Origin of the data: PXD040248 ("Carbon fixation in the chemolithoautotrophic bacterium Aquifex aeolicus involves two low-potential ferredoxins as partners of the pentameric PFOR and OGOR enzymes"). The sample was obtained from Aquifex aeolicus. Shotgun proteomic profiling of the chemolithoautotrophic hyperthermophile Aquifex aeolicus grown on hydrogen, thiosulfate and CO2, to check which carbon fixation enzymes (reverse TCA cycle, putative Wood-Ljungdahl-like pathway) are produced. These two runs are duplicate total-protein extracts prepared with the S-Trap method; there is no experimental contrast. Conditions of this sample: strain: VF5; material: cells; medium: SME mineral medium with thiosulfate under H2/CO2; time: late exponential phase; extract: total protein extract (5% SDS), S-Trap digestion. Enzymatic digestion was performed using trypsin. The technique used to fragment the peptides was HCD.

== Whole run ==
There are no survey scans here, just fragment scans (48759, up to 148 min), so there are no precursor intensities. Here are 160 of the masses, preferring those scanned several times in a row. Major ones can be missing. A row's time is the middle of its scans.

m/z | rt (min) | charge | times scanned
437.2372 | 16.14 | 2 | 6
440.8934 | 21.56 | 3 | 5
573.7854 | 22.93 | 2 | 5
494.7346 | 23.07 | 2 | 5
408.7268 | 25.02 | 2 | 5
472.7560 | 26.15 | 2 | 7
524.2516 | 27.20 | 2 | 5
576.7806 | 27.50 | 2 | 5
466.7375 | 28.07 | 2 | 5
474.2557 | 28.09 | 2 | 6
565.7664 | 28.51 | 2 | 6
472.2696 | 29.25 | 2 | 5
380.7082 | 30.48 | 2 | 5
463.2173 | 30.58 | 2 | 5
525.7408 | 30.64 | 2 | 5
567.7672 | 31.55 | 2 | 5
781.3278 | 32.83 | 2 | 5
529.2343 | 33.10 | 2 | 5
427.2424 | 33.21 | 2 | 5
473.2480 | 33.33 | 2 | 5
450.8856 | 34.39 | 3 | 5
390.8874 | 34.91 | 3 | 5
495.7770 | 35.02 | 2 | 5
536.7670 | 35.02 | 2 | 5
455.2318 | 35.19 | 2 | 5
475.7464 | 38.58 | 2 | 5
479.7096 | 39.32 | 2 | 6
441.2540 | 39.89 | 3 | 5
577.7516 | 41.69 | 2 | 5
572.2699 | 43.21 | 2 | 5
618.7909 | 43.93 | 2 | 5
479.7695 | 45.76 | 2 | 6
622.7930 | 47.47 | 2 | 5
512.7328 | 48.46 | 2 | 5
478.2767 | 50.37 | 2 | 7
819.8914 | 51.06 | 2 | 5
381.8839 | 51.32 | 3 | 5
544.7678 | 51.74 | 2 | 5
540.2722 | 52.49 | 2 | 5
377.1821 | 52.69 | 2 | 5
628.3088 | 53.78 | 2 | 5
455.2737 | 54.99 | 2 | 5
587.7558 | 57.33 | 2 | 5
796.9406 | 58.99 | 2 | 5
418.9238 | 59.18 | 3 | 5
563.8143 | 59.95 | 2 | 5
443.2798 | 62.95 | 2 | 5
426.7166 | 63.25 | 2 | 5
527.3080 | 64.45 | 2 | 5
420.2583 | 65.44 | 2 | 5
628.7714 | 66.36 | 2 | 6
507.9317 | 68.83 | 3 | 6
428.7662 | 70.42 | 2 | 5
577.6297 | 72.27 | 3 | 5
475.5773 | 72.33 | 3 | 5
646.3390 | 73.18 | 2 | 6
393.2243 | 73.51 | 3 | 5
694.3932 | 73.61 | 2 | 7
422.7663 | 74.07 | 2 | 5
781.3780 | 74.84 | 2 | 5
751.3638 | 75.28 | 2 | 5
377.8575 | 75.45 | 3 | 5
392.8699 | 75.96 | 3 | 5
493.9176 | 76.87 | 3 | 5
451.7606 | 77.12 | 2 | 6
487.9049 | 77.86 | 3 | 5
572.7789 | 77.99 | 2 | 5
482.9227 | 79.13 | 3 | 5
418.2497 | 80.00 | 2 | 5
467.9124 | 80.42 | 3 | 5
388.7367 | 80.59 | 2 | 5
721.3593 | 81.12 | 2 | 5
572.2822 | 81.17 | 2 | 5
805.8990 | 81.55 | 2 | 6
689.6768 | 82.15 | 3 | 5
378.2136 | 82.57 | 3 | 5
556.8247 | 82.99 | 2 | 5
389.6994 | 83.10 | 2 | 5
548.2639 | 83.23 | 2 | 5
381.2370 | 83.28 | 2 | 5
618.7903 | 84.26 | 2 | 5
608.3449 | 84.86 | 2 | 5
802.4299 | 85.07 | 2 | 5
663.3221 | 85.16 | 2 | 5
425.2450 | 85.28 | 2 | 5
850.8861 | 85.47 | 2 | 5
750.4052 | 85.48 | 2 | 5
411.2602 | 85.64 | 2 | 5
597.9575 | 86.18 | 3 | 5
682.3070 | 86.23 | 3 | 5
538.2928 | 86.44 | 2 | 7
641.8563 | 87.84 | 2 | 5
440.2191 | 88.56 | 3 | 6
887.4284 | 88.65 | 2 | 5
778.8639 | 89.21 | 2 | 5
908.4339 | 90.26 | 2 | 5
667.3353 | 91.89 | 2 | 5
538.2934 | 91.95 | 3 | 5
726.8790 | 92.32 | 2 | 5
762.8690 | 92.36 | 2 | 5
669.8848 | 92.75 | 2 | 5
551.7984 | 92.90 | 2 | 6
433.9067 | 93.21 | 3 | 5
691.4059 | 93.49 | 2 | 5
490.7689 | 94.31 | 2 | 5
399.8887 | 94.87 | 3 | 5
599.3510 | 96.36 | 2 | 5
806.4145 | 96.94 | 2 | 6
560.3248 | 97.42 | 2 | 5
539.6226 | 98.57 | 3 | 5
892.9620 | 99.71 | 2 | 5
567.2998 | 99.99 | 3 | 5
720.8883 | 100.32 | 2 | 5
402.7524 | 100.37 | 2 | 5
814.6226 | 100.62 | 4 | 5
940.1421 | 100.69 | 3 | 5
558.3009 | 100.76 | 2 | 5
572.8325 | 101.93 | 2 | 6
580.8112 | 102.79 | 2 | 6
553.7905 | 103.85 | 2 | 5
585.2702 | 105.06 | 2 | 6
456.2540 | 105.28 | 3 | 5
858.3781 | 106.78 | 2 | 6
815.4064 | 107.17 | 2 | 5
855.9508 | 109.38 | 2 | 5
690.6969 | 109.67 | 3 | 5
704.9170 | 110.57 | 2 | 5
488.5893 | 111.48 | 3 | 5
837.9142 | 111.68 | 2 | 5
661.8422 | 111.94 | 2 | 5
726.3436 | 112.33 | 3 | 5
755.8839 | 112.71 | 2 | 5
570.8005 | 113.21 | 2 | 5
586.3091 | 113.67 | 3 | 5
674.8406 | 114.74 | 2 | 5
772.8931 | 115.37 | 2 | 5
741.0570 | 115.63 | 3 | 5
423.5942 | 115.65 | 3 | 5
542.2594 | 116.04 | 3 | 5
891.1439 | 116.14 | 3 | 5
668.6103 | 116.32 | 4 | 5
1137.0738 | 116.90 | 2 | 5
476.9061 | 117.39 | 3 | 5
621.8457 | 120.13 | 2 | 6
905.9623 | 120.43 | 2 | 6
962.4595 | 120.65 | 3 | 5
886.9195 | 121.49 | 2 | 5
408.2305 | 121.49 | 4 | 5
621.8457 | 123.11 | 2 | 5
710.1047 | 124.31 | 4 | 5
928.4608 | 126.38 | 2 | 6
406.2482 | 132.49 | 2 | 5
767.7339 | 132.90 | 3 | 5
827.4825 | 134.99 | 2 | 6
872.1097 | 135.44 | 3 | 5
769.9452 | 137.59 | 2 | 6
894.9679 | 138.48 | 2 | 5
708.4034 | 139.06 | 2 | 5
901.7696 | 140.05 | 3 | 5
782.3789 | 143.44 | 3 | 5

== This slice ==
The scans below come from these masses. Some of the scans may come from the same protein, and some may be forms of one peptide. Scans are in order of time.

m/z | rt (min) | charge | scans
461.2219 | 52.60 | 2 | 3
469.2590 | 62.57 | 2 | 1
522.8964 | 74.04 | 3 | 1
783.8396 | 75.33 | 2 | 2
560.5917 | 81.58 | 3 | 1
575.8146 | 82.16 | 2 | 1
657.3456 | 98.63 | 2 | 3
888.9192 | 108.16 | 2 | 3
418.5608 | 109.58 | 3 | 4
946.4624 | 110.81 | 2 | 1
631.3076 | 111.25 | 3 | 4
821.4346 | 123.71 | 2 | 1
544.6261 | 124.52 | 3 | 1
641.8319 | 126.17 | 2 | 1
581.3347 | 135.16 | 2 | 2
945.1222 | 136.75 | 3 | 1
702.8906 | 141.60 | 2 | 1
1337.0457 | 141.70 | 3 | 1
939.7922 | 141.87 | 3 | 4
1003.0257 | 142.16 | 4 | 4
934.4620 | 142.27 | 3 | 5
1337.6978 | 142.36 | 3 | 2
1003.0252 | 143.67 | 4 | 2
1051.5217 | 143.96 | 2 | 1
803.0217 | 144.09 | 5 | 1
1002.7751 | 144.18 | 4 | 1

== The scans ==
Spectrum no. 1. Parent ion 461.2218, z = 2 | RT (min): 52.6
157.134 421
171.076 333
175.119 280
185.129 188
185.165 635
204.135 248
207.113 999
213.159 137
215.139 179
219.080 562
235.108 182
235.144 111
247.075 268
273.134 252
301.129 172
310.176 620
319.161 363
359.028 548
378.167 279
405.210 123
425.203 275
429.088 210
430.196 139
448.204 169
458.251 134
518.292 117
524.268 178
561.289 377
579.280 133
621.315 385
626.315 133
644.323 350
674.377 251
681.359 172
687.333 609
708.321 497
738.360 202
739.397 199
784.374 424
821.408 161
Candidates:
1. AYYVDYK, 95%
Source protein: Superoxide dismutase [Fe] (sodB, O67470)
Ion assignments:
207.113: a2
310.176: y2
687.333: y5
378.167: internal YVD
425.203: y3
235.108: b2
524.268: y4

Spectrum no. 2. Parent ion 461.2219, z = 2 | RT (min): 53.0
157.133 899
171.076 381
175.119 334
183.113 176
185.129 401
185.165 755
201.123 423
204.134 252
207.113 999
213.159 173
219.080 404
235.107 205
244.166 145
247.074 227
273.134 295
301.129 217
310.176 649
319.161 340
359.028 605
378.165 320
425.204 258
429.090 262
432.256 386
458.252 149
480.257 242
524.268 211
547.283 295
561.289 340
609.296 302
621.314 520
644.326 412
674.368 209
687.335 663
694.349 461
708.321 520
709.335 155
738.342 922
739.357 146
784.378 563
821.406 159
Same precursor as scan 1 and at about the same time. Shared peaks include that scan's b2, y2, y3, y4 and y5.
Candidates:
1. AYYVDYK, 98%
Source protein: Superoxide dismutase [Fe] (sodB, O67470)
Ion assignments:
207.113: a2
687.335: y5
310.176: y2
425.204: y3
524.268: y4
235.107: b2

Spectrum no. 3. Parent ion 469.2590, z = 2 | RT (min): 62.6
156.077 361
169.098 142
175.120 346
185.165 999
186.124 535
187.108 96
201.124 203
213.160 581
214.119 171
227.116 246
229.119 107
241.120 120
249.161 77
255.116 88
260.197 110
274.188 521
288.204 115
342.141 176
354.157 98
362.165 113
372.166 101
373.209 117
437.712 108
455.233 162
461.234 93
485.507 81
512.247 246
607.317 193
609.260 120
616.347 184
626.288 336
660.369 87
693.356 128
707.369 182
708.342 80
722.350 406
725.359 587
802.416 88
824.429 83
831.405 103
Candidates:
1. LVVNGLDAH, 99%
Source protein: Superoxide dismutase [Fe] (sodB, O67470)
Ion assignments:
185.165: a2
725.359: y7
213.160: b2
186.124: internal VN-CO
156.077: y1
626.288: y6
512.247: y5
227.116: y2
201.124: internal LD-CO
342.141: y3
214.119: internal VN
609.260: y6-NH3
229.119: internal LD
824.429: y8

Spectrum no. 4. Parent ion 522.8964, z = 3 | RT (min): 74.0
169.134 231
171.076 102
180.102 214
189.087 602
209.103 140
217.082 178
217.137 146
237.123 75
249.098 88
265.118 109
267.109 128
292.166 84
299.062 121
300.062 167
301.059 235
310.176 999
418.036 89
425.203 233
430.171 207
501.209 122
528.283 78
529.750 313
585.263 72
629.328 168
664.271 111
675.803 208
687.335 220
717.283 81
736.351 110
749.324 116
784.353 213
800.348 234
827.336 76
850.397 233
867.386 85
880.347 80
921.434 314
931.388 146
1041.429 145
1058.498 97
Relative to scan 2, the neutral mass is about 645.24 Da heavier. Shared peaks include that scan's y2, y3 and y5. Shifted by that mass: scan 2's b2 to 880.347 (b7 here).
Candidates:
1. DTYEHAYYVDYK, 99%
Source protein: Superoxide dismutase [Fe] (sodB, O67470)
Ion assignments:
310.176: y2
189.087: a2
921.434: y7
529.750: y8^2+
850.397: y6
425.203: y3
687.335: y5
675.803: y10^2+
430.171: internal YEH
217.082: b2
209.103: internal HA
267.109: internal EH
501.209: internal YEHA
265.118: internal TY
1058.498: y8
249.098: internal EH-H2O
292.166: y2-H2O
717.283: b6
880.347: b7
237.123: internal TY-CO
585.263: y9-H2O^2+

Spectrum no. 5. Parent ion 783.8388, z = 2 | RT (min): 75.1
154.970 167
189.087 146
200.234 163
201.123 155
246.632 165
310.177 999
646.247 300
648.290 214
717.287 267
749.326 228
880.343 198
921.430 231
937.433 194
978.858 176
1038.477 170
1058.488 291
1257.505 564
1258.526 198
The same neutral mass as scan 4, in a different charge state. The peaks in common include scan 4's b6, b7, y2, y7 and y8.
Candidates:
1. DTYEHAYYVDYK, 85%
Source protein: Superoxide dismutase [Fe] (sodB, O67470)
Ion assignments:
310.177: y2
1257.505: b10
646.247: b5
1058.488: y8
717.287: b6
921.430: y7
880.343: b7
189.087: a2

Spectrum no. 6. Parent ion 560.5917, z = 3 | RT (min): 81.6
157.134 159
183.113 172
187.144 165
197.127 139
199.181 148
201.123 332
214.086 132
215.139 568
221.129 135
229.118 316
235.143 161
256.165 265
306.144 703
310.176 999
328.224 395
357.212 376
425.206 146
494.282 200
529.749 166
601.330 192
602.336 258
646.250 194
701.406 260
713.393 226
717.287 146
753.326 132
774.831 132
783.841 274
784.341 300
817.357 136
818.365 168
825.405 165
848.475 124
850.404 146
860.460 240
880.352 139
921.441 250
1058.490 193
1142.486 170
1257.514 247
Against scan 4, this peptide measures about 113.09 Da heavier. Recurring here: scan 4's y2, y3, y6, y7, y8 and y8^2+.
Candidates:
1. IDTYEHAYYVDYK, 99%
Source protein: Superoxide dismutase [Fe] (sodB, O67470)
Ion assignments:
310.176: y2
201.123: a2
229.118: b2
784.341: y12^2+ M+1
783.841: y12^2+
921.441: y7
1058.490: y8
529.749: y8^2+
425.206: y3
850.404: y6
774.831: y12-H2O^2+

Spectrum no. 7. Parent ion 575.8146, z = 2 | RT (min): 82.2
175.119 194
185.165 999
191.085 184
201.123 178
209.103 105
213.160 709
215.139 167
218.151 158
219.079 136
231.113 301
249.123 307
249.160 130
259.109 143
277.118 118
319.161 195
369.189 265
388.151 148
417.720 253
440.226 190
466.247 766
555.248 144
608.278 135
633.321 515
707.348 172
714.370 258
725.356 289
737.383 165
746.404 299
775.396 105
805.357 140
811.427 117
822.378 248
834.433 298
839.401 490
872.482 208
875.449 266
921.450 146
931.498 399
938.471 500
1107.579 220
Against scan 3, the neutral mass is about 213.11 Da heavier. Recurring here: scan 3's b2. Moved by the same mass: that scan's y1 to 369.189 (y3 here), y2 to 440.226 (y4 here), y3 to 555.248 (y5 here), y5 to 725.356 (y7 here), y6 to 839.401 (y8 here).
Candidates:
1. LVVNGLDAHNV, 99%
Source protein: Superoxide dismutase [Fe] (sodB, O67470)
Ion assignments:
185.165: a2
213.160: b2
938.471: y9
839.401: y8
725.356: y7
369.189: y3
822.378: y8-NH3
440.226: y4
707.348: y7-H2O
921.450: y9-NH3
555.248: y5

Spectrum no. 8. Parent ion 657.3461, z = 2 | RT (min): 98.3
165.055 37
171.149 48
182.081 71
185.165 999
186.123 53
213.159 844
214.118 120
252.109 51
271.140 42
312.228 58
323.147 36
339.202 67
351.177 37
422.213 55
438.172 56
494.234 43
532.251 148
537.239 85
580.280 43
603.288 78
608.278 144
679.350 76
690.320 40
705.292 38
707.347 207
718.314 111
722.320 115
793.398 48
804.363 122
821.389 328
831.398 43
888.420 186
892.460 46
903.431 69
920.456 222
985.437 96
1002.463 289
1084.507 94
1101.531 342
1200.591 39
Compared with scan 7, this peptide measures about 163.06 Da heavier. Recurring here: scan 7's b2. Shifted by that mass: scan 7's y3 to 532.251 (y4 here), y4 to 603.288 (y5 here), y5 to 718.314 (y6 here), y7 to 888.420 (y8 here), y8 to 1002.463 (y9 here).
Candidates:
1. LVVNGLDAHNVY, 99%
Source protein: Superoxide dismutase [Fe] (sodB, O67470)
Ion assignments:
185.165: a2
213.159: b2
1101.531: y10
1002.463: y9
888.420: y8
532.251: y4
214.118: internal VN
718.314: y6
985.437: y9-NH3
1084.507: y10-NH3
603.288: y5
182.081: y1
312.228: b3
438.172: internal DAHN
422.213: internal AHNV
186.123: internal VN-CO
252.109: internal HN
831.398: y7
271.140: internal VNG
1200.591: y11
351.177: internal HNV
323.147: internal AHN

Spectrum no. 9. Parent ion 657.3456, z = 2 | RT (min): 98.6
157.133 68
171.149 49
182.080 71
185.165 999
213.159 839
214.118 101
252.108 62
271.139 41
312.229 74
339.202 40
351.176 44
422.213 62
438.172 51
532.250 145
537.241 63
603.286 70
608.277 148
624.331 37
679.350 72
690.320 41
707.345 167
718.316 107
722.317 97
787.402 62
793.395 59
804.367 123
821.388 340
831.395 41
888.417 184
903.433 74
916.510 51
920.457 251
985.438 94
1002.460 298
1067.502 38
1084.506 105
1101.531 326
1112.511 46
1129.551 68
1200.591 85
The same precursor as scan 8 and at about the same time. Recurring here: scan 8's y4, y5, y6, y7, y8, y9, y10 and y11.
Candidates:
1. LVVNGLDAHNVY, 99%
Source protein: Superoxide dismutase [Fe] (sodB, O67470)
Ion assignments:
185.165: a2
213.159: b2
1101.531: y10
1002.460: y9
888.417: y8
532.250: y4
718.316: y6
1084.506: y10-NH3
214.118: internal VN
985.438: y9-NH3
1200.591: y11
312.229: b3
182.080: y1
603.286: y5
422.213: internal AHNV
252.108: internal HN
438.172: internal DAHN
351.176: internal HNV
271.139: internal VNG
831.395: y7

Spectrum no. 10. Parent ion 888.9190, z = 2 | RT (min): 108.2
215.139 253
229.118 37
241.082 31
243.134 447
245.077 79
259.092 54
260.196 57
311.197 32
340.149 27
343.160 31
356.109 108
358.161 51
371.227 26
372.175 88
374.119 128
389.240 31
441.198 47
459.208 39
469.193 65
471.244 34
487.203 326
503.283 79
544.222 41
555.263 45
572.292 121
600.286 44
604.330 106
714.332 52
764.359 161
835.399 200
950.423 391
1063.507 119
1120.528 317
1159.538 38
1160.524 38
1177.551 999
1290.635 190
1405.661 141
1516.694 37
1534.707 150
Candidates:
1. IEEDLGGLDAC[Carbamidomethyl]TNELK, 99%
Source protein: Superoxide dismutase [Fe] (sodB, O67470)
Ion assignments:
1177.551: y11
243.134: b2
950.423: y8
487.203: b4
1120.528: y10
215.139: a2
835.399: y7
1290.635: y12
764.359: y6
1534.707: y14
1405.661: y13
374.119: internal EED
572.292: a5
1063.507: y9
356.109: internal EED-H2O
604.330: y5
372.175: b3
245.077: internal ED
503.283: y4
469.193: b4-H2O
260.196: y2
259.092: internal EE
714.332: b7
358.161: internal EDL
600.286: b5
459.208: a4
1159.538: y11-H2O
1160.524: y11-NH3
1516.694: y14-H2O
229.118: internal DL
343.160: internal DLGG
241.082: internal EE-H2O
389.240: y3
340.149: internal EDL-H2O
371.227: y3-H2O

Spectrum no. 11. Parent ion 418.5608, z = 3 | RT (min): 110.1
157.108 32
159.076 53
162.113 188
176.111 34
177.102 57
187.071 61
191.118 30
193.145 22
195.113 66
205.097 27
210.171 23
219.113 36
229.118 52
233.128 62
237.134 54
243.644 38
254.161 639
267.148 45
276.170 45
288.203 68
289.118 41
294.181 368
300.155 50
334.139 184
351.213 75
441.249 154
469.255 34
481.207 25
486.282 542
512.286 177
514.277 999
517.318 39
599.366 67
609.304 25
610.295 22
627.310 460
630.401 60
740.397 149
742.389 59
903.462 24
Candidates:
1. RPPYIDAFFK, 99%
Source protein: Superoxide dismutase [Fe] (sodB, O67470)
Ion assignments:
514.277: b4
254.161: b2
486.282: a4
627.310: y5
294.181: y2
334.139: internal DAF
512.286: y4
441.249: y3
740.397: y6
351.213: b3
195.113: internal PP
187.071: internal DA
742.389: b6
237.134: b2-NH3
159.076: internal DA-CO
229.118: internal ID
300.155: internal IDA
276.170: y2-H2O
219.113: internal AF
176.111: b3^2+
191.118: internal AF-CO
609.304: y5-H2O
481.207: internal DAFF
903.462: y7

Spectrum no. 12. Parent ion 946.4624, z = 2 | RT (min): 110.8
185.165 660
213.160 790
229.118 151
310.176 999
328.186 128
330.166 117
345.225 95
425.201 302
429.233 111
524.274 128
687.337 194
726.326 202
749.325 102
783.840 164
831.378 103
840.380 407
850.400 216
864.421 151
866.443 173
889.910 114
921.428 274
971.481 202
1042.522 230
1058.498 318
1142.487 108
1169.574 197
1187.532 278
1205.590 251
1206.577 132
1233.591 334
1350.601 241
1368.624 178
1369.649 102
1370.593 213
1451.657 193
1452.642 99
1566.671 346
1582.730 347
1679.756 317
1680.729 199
Relative to scan 6, the neutral mass is about 212.16 Da heavier. Recurring here: that scan's y2, y3, y6, y7, y8 and y12^2+.
Candidates:
1. IVIDTYEHAYYVDYK, 99%
Source protein: Superoxide dismutase [Fe] (sodB, O67470)
Ion assignments:
310.176: y2
213.160: b2
185.165: a2
840.380: y13^2+
1582.730: b13
1566.671: y12
1058.498: y8
1679.756: y13
425.201: y3
1187.532: y9
921.428: y7
1205.590: b10
1350.601: y10
1042.522: b9
850.400: y6
726.326: y11^2+
971.481: b8
687.337: y5
1451.657: y11
1368.624: b11
783.840: y12^2+
229.118: internal ID
328.186: internal VID
524.274: y4
330.166: internal IDT
889.910: y14^2+
429.233: internal VIDT
831.378: y13-H2O^2+

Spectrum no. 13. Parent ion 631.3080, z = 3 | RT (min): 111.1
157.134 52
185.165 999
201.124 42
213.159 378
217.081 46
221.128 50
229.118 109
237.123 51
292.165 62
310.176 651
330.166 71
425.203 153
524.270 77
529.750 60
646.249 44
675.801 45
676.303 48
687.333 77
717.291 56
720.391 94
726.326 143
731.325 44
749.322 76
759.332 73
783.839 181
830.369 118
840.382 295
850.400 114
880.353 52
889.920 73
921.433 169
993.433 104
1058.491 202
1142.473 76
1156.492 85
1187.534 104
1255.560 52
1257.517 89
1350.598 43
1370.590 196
Same neutral mass as scan 12, in a different charge state and at about the same time. The peaks in common include that scan's y7, y8, y9, y10, y11^2+, y12^2+, y13^2+ and y14^2+.
Candidates:
1. IVIDTYEHAYYVDYK, 99%
Source protein: Superoxide dismutase [Fe] (sodB, O67470)
Ion assignments:
185.165: a2
310.176: y2
213.159: b2
840.382: y13^2+
1058.491: y8
783.839: y12^2+
921.433: y7
425.203: y3
726.326: y11^2+
850.400: y6
229.118: internal ID
1187.534: y9
687.333: y5
524.270: y4
889.920: y14^2+
330.166: internal IDT
292.165: y2-H2O
529.750: y8^2+
676.303: y10^2+ M+1
217.081: internal DT
675.801: y10^2+
1350.598: y10
201.124: internal ID-CO

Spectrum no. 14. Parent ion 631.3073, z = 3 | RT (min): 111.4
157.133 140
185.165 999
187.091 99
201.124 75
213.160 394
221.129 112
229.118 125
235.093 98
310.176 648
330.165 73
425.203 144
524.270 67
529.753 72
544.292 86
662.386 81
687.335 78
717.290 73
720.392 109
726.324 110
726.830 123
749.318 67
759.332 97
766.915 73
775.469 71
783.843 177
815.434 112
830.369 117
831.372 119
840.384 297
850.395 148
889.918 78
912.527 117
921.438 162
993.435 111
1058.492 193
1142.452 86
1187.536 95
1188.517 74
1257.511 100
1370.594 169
The same precursor as scan 13 and at about the same time. Shared peaks include scan 13's y7, y8, y8^2+, y9, y11^2+, y12^2+, y13^2+ and y14^2+.
Candidates:
1. IVIDTYEHAYYVDYK, 99%
Source protein: Superoxide dismutase [Fe] (sodB, O67470)
Ion assignments:
185.165: a2
310.176: y2
213.160: b2
840.384: y13^2+
1058.492: y8
783.843: y12^2+
921.438: y7
850.395: y6
425.203: y3
229.118: internal ID
726.830: y11^2+ M+1
831.372: y13-H2O^2+
726.324: y11^2+
1187.536: y9
687.335: y5
889.918: y14^2+
201.124: internal ID-CO
330.165: internal IDT
529.753: y8^2+
524.270: y4

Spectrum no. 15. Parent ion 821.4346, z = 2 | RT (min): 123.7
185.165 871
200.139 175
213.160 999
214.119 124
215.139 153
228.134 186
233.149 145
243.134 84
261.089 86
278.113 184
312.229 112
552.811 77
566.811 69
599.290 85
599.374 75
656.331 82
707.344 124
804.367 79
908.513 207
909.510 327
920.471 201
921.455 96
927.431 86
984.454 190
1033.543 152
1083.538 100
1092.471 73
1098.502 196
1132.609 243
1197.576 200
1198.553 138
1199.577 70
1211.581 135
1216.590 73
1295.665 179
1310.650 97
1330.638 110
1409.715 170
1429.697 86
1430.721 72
Against scan 8, this peptide measures about 328.18 Da heavier. Shared peaks include scan 8's b2 and b3. Shifted by that mass: scan 8's y8 to 1216.590 (y11 here), y9 to 1330.638 (y12 here), y10 to 1429.697 (y13 here).
Candidates:
1. LVVNGLDAHNVYNLT, 99%
Source protein: Superoxide dismutase [Fe] (sodB, O67470)
Ion assignments:
213.160: b2
185.165: a2
1132.609: b11
228.134: internal NL
278.113: internal YN
1295.665: b12
200.139: internal NL-CO
1409.715: b13
215.139: y2-H2O
1033.543: b10
233.149: y2
214.119: internal VN
312.229: b3
1330.638: y12
1429.697: y13
1216.590: y11
1199.577: y11-NH3
566.811: b11^2+

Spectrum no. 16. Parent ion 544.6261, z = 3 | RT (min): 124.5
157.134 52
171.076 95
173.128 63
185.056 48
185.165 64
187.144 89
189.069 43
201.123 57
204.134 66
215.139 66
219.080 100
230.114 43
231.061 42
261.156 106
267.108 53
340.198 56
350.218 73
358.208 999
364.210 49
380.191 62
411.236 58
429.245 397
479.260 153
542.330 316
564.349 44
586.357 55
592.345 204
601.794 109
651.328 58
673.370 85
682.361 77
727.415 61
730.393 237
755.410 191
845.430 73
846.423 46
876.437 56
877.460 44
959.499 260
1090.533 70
Candidates:
1. VLHELYFGMLAPGGK, 99%
Source protein: Superoxide dismutase [Fe] (sodB, O67470)
Ion assignments:
358.208: y4
429.245: y5
542.330: y6
959.499: b8
730.393: y8
592.345: b5
755.410: b6
479.260: b4
261.156: y3
673.370: y7
350.218: b3
1090.533: b9
204.134: y2
185.165: a2
380.191: internal LHE
727.415: a6
340.198: y4-H2O
267.108: internal HE
564.349: a5
877.460: y9
189.069: internal GM

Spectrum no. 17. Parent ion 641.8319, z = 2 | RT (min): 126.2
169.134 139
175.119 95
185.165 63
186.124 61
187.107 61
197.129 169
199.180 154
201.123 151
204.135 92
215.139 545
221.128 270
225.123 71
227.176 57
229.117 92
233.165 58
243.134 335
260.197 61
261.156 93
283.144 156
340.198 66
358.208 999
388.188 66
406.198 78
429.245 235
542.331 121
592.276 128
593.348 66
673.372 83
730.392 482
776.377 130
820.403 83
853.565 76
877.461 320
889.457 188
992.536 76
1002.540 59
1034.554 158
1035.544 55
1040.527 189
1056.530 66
Compared with scan 16, the neutral mass is about 349.21 Da lighter. Recurring here: scan 16's y2, y3, y4, y5, y6, y7, y8 and y9. Shifted by that mass: scan 16's b5 to 243.134 (b2 here), b6 to 406.198 (b3 here).
Candidates:
1. ELYFGMLAPGGK, 90%
Source protein: Superoxide dismutase [Fe] (sodB, O67470)
Ion assignments:
358.208: y4
215.139: a2
730.392: y8
243.134: b2
877.461: y9
429.245: y5
1040.527: y10
592.276: b5-H2O
542.331: y6
261.156: y3
204.135: y2
673.372: y7
406.198: b3
225.123: b2-H2O
340.198: y4-H2O
388.188: b3-H2O
187.107: y2-NH3
186.124: y2-H2O

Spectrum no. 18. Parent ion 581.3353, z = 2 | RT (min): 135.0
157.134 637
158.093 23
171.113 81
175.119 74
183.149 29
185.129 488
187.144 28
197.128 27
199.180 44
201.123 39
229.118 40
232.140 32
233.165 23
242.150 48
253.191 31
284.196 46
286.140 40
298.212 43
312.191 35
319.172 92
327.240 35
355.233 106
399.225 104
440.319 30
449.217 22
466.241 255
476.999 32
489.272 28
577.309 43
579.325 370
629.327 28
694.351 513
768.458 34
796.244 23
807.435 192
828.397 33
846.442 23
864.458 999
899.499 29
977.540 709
Candidates:
1. AILGLDIFSGR, 99%
Source protein: Superoxide dismutase [Fe] (sodB, O67470)
Ion assignments:
864.458: y8
977.540: y9
157.134: a2
694.351: y6
185.129: b2
579.325: y5
466.241: y4
807.435: y7
355.233: b4
399.225: internal LGLD
319.172: y3
171.113: internal LG
175.119: y1
284.196: internal ILG
298.212: b3
229.118: internal LD
286.140: internal GLD
201.123: internal LD-CO
327.240: a4
232.140: y2
489.272: y9^2+
158.093: y1-NH3
846.442: y8-H2O
449.217: y4-NH3

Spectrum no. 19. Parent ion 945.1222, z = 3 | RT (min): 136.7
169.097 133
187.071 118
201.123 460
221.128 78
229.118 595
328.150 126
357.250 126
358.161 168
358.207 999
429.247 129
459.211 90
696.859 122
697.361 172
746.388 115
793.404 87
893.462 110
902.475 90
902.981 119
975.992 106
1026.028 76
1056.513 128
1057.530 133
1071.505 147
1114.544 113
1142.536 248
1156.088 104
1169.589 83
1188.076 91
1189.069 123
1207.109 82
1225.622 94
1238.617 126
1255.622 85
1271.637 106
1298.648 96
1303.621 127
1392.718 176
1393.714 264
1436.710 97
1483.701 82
Candidates:
1. VEETFNYM[Oxidation]GVVLHELYFGM[Oxidation]LAPGGK, 99%
Source protein: Superoxide dismutase [Fe] (sodB, O67470)
Ion assignments:
358.207: y4
229.118: b2
201.123: a2
358.161: b3
169.097: internal AP
1057.530: y19^2+
429.247: y5
1056.513: y10
1238.617: y22^2+
902.981: y17^2+ M+1
746.388: y8
1114.544: y20^2+
893.462: y9
975.992: y18^2+
1156.088: y21-CH4SO^2+
1298.648: y12
1188.076: y21^2+
902.475: y17^2+
459.211: b4
1169.589: y11
Probable second peptide in the scan: WEKPILIDADGINNLADYGDYTPLK, 3+, precursor 945.48. Ions: y3 357.250, y7 793.404, y9 1071.505, y10 1142.536, y11 1255.622, y13 1483.701

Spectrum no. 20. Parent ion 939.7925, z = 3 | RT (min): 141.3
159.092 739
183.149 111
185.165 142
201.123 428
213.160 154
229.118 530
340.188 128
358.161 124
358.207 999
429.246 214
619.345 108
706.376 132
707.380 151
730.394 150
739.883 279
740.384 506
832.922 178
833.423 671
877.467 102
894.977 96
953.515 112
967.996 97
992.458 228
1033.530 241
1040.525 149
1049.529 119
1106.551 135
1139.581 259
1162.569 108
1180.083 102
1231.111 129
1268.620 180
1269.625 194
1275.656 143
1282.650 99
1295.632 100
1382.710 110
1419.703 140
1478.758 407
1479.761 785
Relative to scan 19, this peptide measures about 15.99 Da lighter. Recurring here: scan 19's b2, b3, y4 and y5. Moved by the same mass, divided by the ion's charge: scan 19's y8 to 730.394, y9 to 877.467, y10 to 1040.525, y12 to 1282.650, y18^2+ to 967.996.
Candidates:
1. VEETFNYM[Oxidation]GVVLHELYFGMLAPGGK, 99%
Source protein: Superoxide dismutase [Fe] (sodB, O67470)
Ion assignments:
358.207: y4
229.118: b2
201.123: a2
429.246: y5
730.394: y8
1040.525: y10
1419.703: y13
1106.551: y20^2+
358.161: b3
1049.529: y19^2+
877.467: y9
1180.083: y21^2+
1282.650: y12
967.996: y18^2+

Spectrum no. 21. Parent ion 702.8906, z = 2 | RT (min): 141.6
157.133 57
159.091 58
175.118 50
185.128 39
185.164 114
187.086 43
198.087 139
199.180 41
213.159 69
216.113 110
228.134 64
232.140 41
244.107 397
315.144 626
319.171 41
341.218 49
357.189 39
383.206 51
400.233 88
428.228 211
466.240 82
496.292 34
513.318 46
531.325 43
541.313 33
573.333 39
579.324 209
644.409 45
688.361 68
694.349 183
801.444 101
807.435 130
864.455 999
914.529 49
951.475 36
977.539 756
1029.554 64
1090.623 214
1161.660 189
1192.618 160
Against scan 18, this peptide measures about 243.11 Da heavier. Shared peaks include scan 18's y2, y3, y4, y5, y6, y7, y8 and y9. Shifted by that mass: scan 18's b2 to 428.228 (b4 here), b3 to 541.313 (b5 here).
Candidates:
1. GWAILGLDIFSGR, 90%
Source protein: Superoxide dismutase [Fe] (sodB, O67470)
Ion assignments:
864.455: y8
977.539: y9
315.144: b3
244.107: b2
1090.623: y10
428.228: b4
579.324: y5
1161.660: y11
694.349: y6
807.435: y7
216.113: a2
400.233: a4
466.240: y4
159.091: immonium W
157.133: internal AI-CO
175.118: y1
513.318: a5
232.140: y2
319.171: y3
185.128: internal AI
541.313: b5

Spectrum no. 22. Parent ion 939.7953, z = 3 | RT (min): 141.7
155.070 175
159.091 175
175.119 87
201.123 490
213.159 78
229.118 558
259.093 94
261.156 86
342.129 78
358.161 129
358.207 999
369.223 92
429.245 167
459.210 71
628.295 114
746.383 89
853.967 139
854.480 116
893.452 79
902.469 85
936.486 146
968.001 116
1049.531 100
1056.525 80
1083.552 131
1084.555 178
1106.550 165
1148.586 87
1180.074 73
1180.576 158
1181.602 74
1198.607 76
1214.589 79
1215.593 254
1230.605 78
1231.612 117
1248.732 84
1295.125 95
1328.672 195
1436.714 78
Same precursor as scan 20 and at about the same time. A modification may sit on another residue here, which would move the fragments between the two sites. The peaks in common include that scan's b2, b3, y4, y5, y18^2+, y19^2+, y20^2+ and y21^2+.
Candidates:
1. VEETFNYMGVVLHELYFGM[Oxidation]LAPGGK, 99%
Source protein: Superoxide dismutase [Fe] (sodB, O67470)
Ion assignments:
358.207: y4
229.118: b2
201.123: a2
429.245: y5
1106.550: y20^2+
1180.576: y21^2+ M+1
358.161: b3
968.001: y18^2+
1049.531: y19^2+
1295.125: y23^2+
259.093: internal EE
746.383: y8
261.156: y3
902.469: y17^2+
1056.525: y10
893.452: y9
213.159: internal VL
1230.605: b21^2+
1180.074: y21^2+
459.210: b4

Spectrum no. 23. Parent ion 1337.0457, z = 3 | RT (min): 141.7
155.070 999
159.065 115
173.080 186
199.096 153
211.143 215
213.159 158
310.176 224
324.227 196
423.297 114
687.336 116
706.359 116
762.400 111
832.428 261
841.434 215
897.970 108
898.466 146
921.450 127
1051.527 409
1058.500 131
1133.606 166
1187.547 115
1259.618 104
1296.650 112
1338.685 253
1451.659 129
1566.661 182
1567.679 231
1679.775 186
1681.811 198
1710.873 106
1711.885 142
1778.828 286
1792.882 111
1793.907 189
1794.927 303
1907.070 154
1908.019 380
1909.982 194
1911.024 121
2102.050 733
Compared with scan 12, this peptide measures about 2117.21 Da heavier. Recurring here: that scan's y2, y5, y7, y8, y9, y11, y12 and y13.
Candidates:
1. LVVN[Deamidated]GLDAHNVYNLTGLIPLIVIDTYEHAYYVDYK, 80%
2. LVVNGLDAHN[Deamidated]VYNLTGLIPLIVIDTYEHAYYVDYK, 10%
Source protein: Superoxide dismutase [Fe] (sodB, O67470)
Ion assignments (best match):
2102.050: y17
1051.527: y17^2+
1908.019: b18
1794.927: b17
1778.828: y14
832.428: b16-H2O^2+
310.176: y2
211.143: internal IP
841.434: b16^2+
324.227: internal LIP
1679.775: y13
1566.661: y12
1133.606: b11
213.159: b2
898.466: b17^2+ M+1
1058.500: y8
1451.659: y11
921.450: y7
687.336: y5
1187.547: y9
423.297: internal PLIV
1296.650: b12
762.400: b14^2+
897.970: b17^2+

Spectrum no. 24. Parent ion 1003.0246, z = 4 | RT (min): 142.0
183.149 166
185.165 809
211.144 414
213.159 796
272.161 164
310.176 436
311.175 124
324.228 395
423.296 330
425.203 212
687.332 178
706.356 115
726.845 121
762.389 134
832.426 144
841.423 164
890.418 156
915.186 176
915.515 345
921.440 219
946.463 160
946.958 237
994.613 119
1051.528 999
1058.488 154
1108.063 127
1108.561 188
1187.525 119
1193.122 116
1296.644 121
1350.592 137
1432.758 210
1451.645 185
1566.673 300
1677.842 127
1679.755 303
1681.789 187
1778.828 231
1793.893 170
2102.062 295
Relative to scan 12, this peptide measures about 2117.16 Da heavier. Shared peaks include scan 12's y5, y7, y8, y9, y10, y11, y12 and y13.
Candidates:
1. LVVN[Deamidated]GLDAHNVYNLTGLIPLIVIDTYEHAYYVDYK, 70%
2. LVVNGLDAHN[Deamidated]VYNLTGLIPLIVIDTYEHAYYVDYK, 10%
The doubt is over which residue is modified.
Source protein: Superoxide dismutase [Fe] (sodB, O67470)
Ion assignments (best match):
1051.528: y17^2+
185.165: a2
213.159: b2
310.176: y2
211.144: internal IP
324.228: internal LIP
423.296: internal PLIV
1679.755: y13
1566.673: y12
2102.062: y17
946.958: y15^2+ M+1
1778.828: y14
921.440: y7
425.203: y3
1108.561: y18^2+ M+1
1451.645: y11
687.332: y5
183.149: internal IP-CO
841.423: b16^2+
272.161: internal LTG
946.463: y15^2+
1058.488: y8
832.426: b16-H2O^2+
1350.592: y10
762.389: b14^2+
1108.063: y18^2+
1296.644: b12
1187.525: y9
1193.122: y20^2+

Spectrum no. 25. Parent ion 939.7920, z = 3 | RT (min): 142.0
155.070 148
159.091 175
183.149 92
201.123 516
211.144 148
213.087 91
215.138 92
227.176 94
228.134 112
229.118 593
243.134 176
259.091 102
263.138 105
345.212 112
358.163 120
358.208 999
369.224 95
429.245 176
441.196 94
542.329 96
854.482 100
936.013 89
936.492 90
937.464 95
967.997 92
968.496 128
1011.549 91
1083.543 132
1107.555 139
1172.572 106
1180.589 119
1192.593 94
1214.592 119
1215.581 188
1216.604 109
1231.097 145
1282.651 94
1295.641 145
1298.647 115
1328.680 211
Candidates:
1. VEETFNYM[Oxidation]GVVLHELYFGMLAPGGK, 45%
2. VEETFNYMGVVLHELYFGM[Oxidation]LAPGGK, 45%
The doubt is over which residue is modified.
Source protein: Superoxide dismutase [Fe] (sodB, O67470)
Ion assignments (best match):
358.208: y4
229.118: b2
201.123: a2
243.134: internal EL
429.245: y5
968.496: y18^2+ M+1
358.163: b3
259.091: internal EE
542.329: y6
441.196: b4-H2O
1282.651: y12
967.997: y18^2+
215.138: internal EL-CO

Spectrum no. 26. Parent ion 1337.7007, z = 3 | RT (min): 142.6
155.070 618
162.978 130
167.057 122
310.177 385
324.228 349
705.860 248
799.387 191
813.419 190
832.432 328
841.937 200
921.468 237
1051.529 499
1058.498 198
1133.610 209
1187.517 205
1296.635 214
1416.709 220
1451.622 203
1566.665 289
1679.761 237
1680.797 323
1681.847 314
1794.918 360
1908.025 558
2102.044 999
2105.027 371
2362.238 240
Candidates:
1. LVVN[Deamidated]GLDAHNVYNLTGLIPLIVIDTYEHAYYVDYK via the M+2 peak, 75%
2. LVVNGLDAHN[Deamidated]VYNLTGLIPLIVIDTYEHAYYVDYK via the M+2 peak, 15%
Source protein: Superoxide dismutase [Fe] (sodB, O67470)
Ion assignments (best match):
2102.044: y17
1908.025: b18
1051.529: y17^2+
310.177: y2
1794.918: b17
324.228: internal LIP
832.432: b16-H2O^2+
1681.847: b16
1566.665: y12
705.860: b13^2+
1679.761: y13
1296.635: b12
1133.610: b11
1187.517: y9
1451.622: y11
1058.498: y8

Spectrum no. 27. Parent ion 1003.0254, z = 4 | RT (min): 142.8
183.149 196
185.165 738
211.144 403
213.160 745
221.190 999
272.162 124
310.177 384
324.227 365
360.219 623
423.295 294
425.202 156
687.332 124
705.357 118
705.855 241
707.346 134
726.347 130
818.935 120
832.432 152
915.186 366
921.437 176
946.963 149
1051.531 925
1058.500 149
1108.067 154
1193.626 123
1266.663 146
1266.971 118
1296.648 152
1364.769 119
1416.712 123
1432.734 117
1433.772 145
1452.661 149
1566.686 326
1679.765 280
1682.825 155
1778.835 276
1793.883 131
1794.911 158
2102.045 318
Relative to scan 12, the neutral mass is about 2117.16 Da heavier. Recurring here: that scan's b2, y2, y3, y5, y7, y8, y12 and y13.
Candidates:
1. LVVN[Deamidated]GLDAHNVYNLTGLIPLIVIDTYEHAYYVDYK, 50%
2. LVVNGLDAHNVYNLTGLIPLIVIDTYEHAYYVDYK via the M+1 peak, 30%
3. LVVNGLDAHN[Deamidated]VYNLTGLIPLIVIDTYEHAYYVDYK, 10%
The extra dalton could be deamidation or an isotope peak.
Source protein: Superoxide dismutase [Fe] (sodB, O67470)
Ion assignments (best match):
1051.531: y17^2+
213.160: b2
185.165: a2
211.144: internal IP
310.177: y2
324.227: internal LIP
1566.686: y12
2102.045: y17
423.295: internal PLIV
1679.765: y13
1778.835: y14
705.855: b13^2+
183.149: internal IP-CO
921.437: y7
1794.911: b17
425.202: y3
1108.067: y18^2+
1296.648: b12
832.432: b16-H2O^2+
1058.500: y8
272.162: internal LTG
687.332: y5

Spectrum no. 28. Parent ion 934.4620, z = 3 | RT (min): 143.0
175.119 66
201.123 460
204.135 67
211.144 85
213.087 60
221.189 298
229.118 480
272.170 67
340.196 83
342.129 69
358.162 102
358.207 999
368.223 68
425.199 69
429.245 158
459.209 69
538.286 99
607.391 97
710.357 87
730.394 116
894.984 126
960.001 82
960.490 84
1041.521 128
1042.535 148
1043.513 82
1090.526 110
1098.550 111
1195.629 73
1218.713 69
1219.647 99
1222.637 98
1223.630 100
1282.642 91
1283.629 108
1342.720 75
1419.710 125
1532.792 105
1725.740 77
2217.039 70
Compared with scan 20, this peptide measures about 15.99 Da lighter. The peaks in common include that scan's b2, b3, y4, y5, y8, y12 and y13. Shifted by that mass, divided by the ion's charge: that scan's y18^2+ to 960.001, y19^2+ to 1041.521, y20^2+ to 1098.550.
Candidates:
1. VEETFNYMGVVLHELYFGMLAPGGK, 99%
Source protein: Superoxide dismutase [Fe] (sodB, O67470)
Ion assignments:
358.207: y4
229.118: b2
201.123: a2
429.245: y5
1041.521: y19^2+
1419.710: y13
730.394: y8
1098.550: y20^2+
1532.792: y14
358.162: b3
1282.642: y12
710.357: y13^2+
340.196: y4-H2O
960.001: y18^2+
459.209: b4
204.135: y2

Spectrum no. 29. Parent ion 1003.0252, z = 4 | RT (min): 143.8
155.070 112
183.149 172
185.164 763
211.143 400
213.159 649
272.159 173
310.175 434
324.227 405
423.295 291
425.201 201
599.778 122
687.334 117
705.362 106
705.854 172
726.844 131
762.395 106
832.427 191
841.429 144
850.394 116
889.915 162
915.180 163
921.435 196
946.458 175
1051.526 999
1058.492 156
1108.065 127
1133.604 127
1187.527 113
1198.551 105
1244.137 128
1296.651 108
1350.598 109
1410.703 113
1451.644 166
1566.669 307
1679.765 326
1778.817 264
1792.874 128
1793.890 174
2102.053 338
Compared with scan 12, this peptide measures about 2117.16 Da heavier. Recurring here: that scan's y7, y8, y9, y10, y11, y12, y13 and y14^2+.
Candidates:
1. LVVN[Deamidated]GLDAHNVYNLTGLIPLIVIDTYEHAYYVDYK, 75%
2. LVVNGLDAHN[Deamidated]VYNLTGLIPLIVIDTYEHAYYVDYK, 10%
The doubt is over which residue is modified.
Source protein: Superoxide dismutase [Fe] (sodB, O67470)
Ion assignments (best match):
1051.526: y17^2+
185.164: a2
213.159: b2
310.175: y2
324.227: internal LIP
211.143: internal IP
2102.053: y17
1679.765: y13
1566.669: y12
423.295: internal PLIV
1778.817: y14
425.201: y3
921.435: y7
832.427: b16-H2O^2+
946.458: y15^2+
272.159: internal LTG
183.149: internal IP-CO
705.854: b13^2+
1451.644: y11
889.915: y14^2+
1058.492: y8
841.429: b16^2+
1108.065: y18^2+
1133.604: b11
687.334: y5
850.394: y6
1410.703: b13
1187.527: y9
1350.598: y10
1296.651: b12
762.395: b14^2+

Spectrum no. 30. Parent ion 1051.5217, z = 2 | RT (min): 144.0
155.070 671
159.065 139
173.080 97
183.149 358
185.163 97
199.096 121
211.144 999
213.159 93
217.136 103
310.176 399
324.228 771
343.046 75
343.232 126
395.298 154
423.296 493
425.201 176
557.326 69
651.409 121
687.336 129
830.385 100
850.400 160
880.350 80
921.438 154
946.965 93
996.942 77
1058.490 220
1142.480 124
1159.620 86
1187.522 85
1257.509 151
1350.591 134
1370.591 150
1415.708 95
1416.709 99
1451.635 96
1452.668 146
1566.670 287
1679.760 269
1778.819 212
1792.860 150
Relative to scan 12, this peptide measures about 210.12 Da heavier. The peaks in common include that scan's y6, y7, y8, y9, y10, y11, y12 and y13. Moved by the same mass: scan 12's b10 to 1415.708 (b12 here), b13 to 1792.860 (b15 here).
Candidates:
1. PLIVIDTYEHAYYVDYK, 90%
Source protein: Superoxide dismutase [Fe] (sodB, O67470)
Ion assignments:
211.144: b2
324.228: b3
423.296: b4
310.176: y2
183.149: a2
1566.670: y12
1679.760: y13
1058.490: y8
1778.819: y14
425.201: y3
850.400: y6
921.438: y7
395.298: a4
1792.860: b15
1350.591: y10
687.336: y5
651.409: b6
1416.709: b12 M+1
185.163: internal IV-CO
1451.635: y11
1415.708: b12
213.159: internal IV
1187.522: y9

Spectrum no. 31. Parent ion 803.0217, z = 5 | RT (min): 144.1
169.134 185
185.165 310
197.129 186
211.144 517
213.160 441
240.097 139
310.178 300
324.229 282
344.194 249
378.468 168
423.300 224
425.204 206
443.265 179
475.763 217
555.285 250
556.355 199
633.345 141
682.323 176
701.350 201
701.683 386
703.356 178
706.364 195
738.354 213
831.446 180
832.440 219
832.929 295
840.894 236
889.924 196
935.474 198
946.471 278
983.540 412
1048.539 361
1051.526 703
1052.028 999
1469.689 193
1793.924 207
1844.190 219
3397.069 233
Candidates:
1. LVVN[Deamidated]GLDAHNVYNLTGLIPLIVIDTYEHAYYVDYK via the M+2 peak, 35%
2. LVVNGLDAHNVYNLTGLIPLIVIDTYEHAYYVDYK via the M+3 peak, 10%
3. LVVNGLDAHNVYN[Deamidated]LTGLIPLIVIDTYEHAYYVDYK via the M+2 peak, 5%
4. LVVNGLDAHN[Deamidated]VYNLTGLIPLIVIDTYEHAYYVDYK via the M+2 peak, 5%
The extra dalton could be deamidation or an isotope peak.
Source protein: Superoxide dismutase [Fe] (sodB, O67470), if the peptide is right
Ion assignments (best match):
1052.028: y17^2+ M+1
1051.526: y17^2+
213.160: b2
701.683: y17^3+ M+1
185.165: a2
310.178: y2
832.929: b16-NH3^2+
324.229: internal LIP
946.471: y15^2+
423.300: internal PLIV
832.440: b16-H2O^2+
425.204: y3
701.350: y17^3+
889.924: y14^2+

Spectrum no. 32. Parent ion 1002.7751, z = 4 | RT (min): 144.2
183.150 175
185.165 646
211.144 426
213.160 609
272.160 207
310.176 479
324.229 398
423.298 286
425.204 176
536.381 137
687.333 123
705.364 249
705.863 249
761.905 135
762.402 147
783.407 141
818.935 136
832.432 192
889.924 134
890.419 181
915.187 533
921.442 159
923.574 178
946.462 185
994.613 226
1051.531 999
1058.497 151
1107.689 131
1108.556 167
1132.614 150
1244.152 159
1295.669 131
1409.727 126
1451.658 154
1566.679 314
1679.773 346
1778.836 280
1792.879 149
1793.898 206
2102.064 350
Relative to scan 30, this peptide measures about 1906.04 Da heavier. Shared peaks include scan 30's y3, y5, y7, y8, y11, y12, y13 and y14.
Candidates:
1. LVVNGLDAHNVYNLTGLIPLIVIDTYEHAYYVDYK, 90%
Source protein: Superoxide dismutase [Fe] (sodB, O67470)
Ion assignments:
1051.531: y17^2+
185.165: a2
213.160: b2
310.176: y2
211.144: internal IP
324.229: internal LIP
2102.064: y17
1679.773: y13
1566.679: y12
423.298: internal PLIV
1778.836: y14
705.863: b13^2+ M+1
705.364: b13^2+
272.160: internal LTG
832.432: b16-NH3^2+
946.462: y15^2+
890.419: y14^2+ M+1
425.204: y3
183.150: internal IP-CO
921.442: y7
1451.658: y11
1058.497: y8
1132.614: b11
762.402: b14^2+ M+1
536.381: internal PLIVI
761.905: b14^2+
889.924: y14^2+
1295.669: b12
1409.727: b13
687.333: y5

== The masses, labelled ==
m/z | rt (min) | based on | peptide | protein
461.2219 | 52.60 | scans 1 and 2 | AYYVDYK | sodB
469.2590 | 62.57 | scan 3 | LVVNGLDAH | sodB
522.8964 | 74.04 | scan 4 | DTYEHAYYVDYK | sodB
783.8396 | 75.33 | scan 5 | DTYEHAYYVDYK | sodB
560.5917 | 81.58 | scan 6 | IDTYEHAYYVDYK | sodB
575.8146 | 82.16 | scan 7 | LVVNGLDAHNV | sodB
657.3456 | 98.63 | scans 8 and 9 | LVVNGLDAHNVY | sodB
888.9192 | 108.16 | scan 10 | IEEDLGGLDAC[Carbamidomethyl]TNELK | sodB
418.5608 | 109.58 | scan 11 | RPPYIDAFFK | sodB
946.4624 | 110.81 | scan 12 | IVIDTYEHAYYVDYK | sodB
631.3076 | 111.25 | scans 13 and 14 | IVIDTYEHAYYVDYK | sodB
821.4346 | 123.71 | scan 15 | LVVNGLDAHNVYNLT | sodB
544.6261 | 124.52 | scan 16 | VLHELYFGMLAPGGK | sodB
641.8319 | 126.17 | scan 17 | ELYFGMLAPGGK | sodB
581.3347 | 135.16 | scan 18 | AILGLDIFSGR | sodB
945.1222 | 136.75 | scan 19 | VEETFNYM[Oxidation]GVVLHELYFGM[Oxidation]LAPGGK | sodB
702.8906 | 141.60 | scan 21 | GWAILGLDIFSGR | sodB
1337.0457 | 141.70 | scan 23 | LVVN[Deamidated]GLDAHNVYNLTGLIPLIVIDTYEHAYYVDYK (uncertain) | sodB
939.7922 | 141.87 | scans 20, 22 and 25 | VEETFNYM[Oxidation]GVVLHELYFGMLAPGGK | sodB
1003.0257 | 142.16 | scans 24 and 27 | LVVN[Deamidated]GLDAHNVYNLTGLIPLIVIDTYEHAYYVDYK (site uncertain) | sodB
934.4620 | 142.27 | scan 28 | VEETFNYMGVVLHELYFGMLAPGGK | sodB
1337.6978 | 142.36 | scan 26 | LVVN[Deamidated]GLDAHNVYNLTGLIPLIVIDTYEHAYYVDYK via the M+2 peak (uncertain) | sodB
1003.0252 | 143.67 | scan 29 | LVVN[Deamidated]GLDAHNVYNLTGLIPLIVIDTYEHAYYVDYK (site uncertain) | sodB
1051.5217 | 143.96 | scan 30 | PLIVIDTYEHAYYVDYK | sodB
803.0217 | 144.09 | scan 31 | LVVN[Deamidated]GLDAHNVYNLTGLIPLIVIDTYEHAYYVDYK via the M+2 peak (only a guess) | sodB, if the peptide is right
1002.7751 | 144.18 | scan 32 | LVVNGLDAHNVYNLTGLIPLIVIDTYEHAYYVDYK | sodB

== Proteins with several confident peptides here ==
- Scans 1, 2, 3, 4, 5, 6, 7, 8, 9, 10, 11, 12, 13, 14, 15, 16, 17, 18, 19, 20, 21, 22, 23, 24, 25, 26, 27, 28, 29, 30 and 32: 17 peptides of Superoxide dismutase [Fe] (sodB, O67470). These scans cover residues 70-94, 105-120, 128-175 and 178-187 of its 213 residues. Scan 31 may belong here too.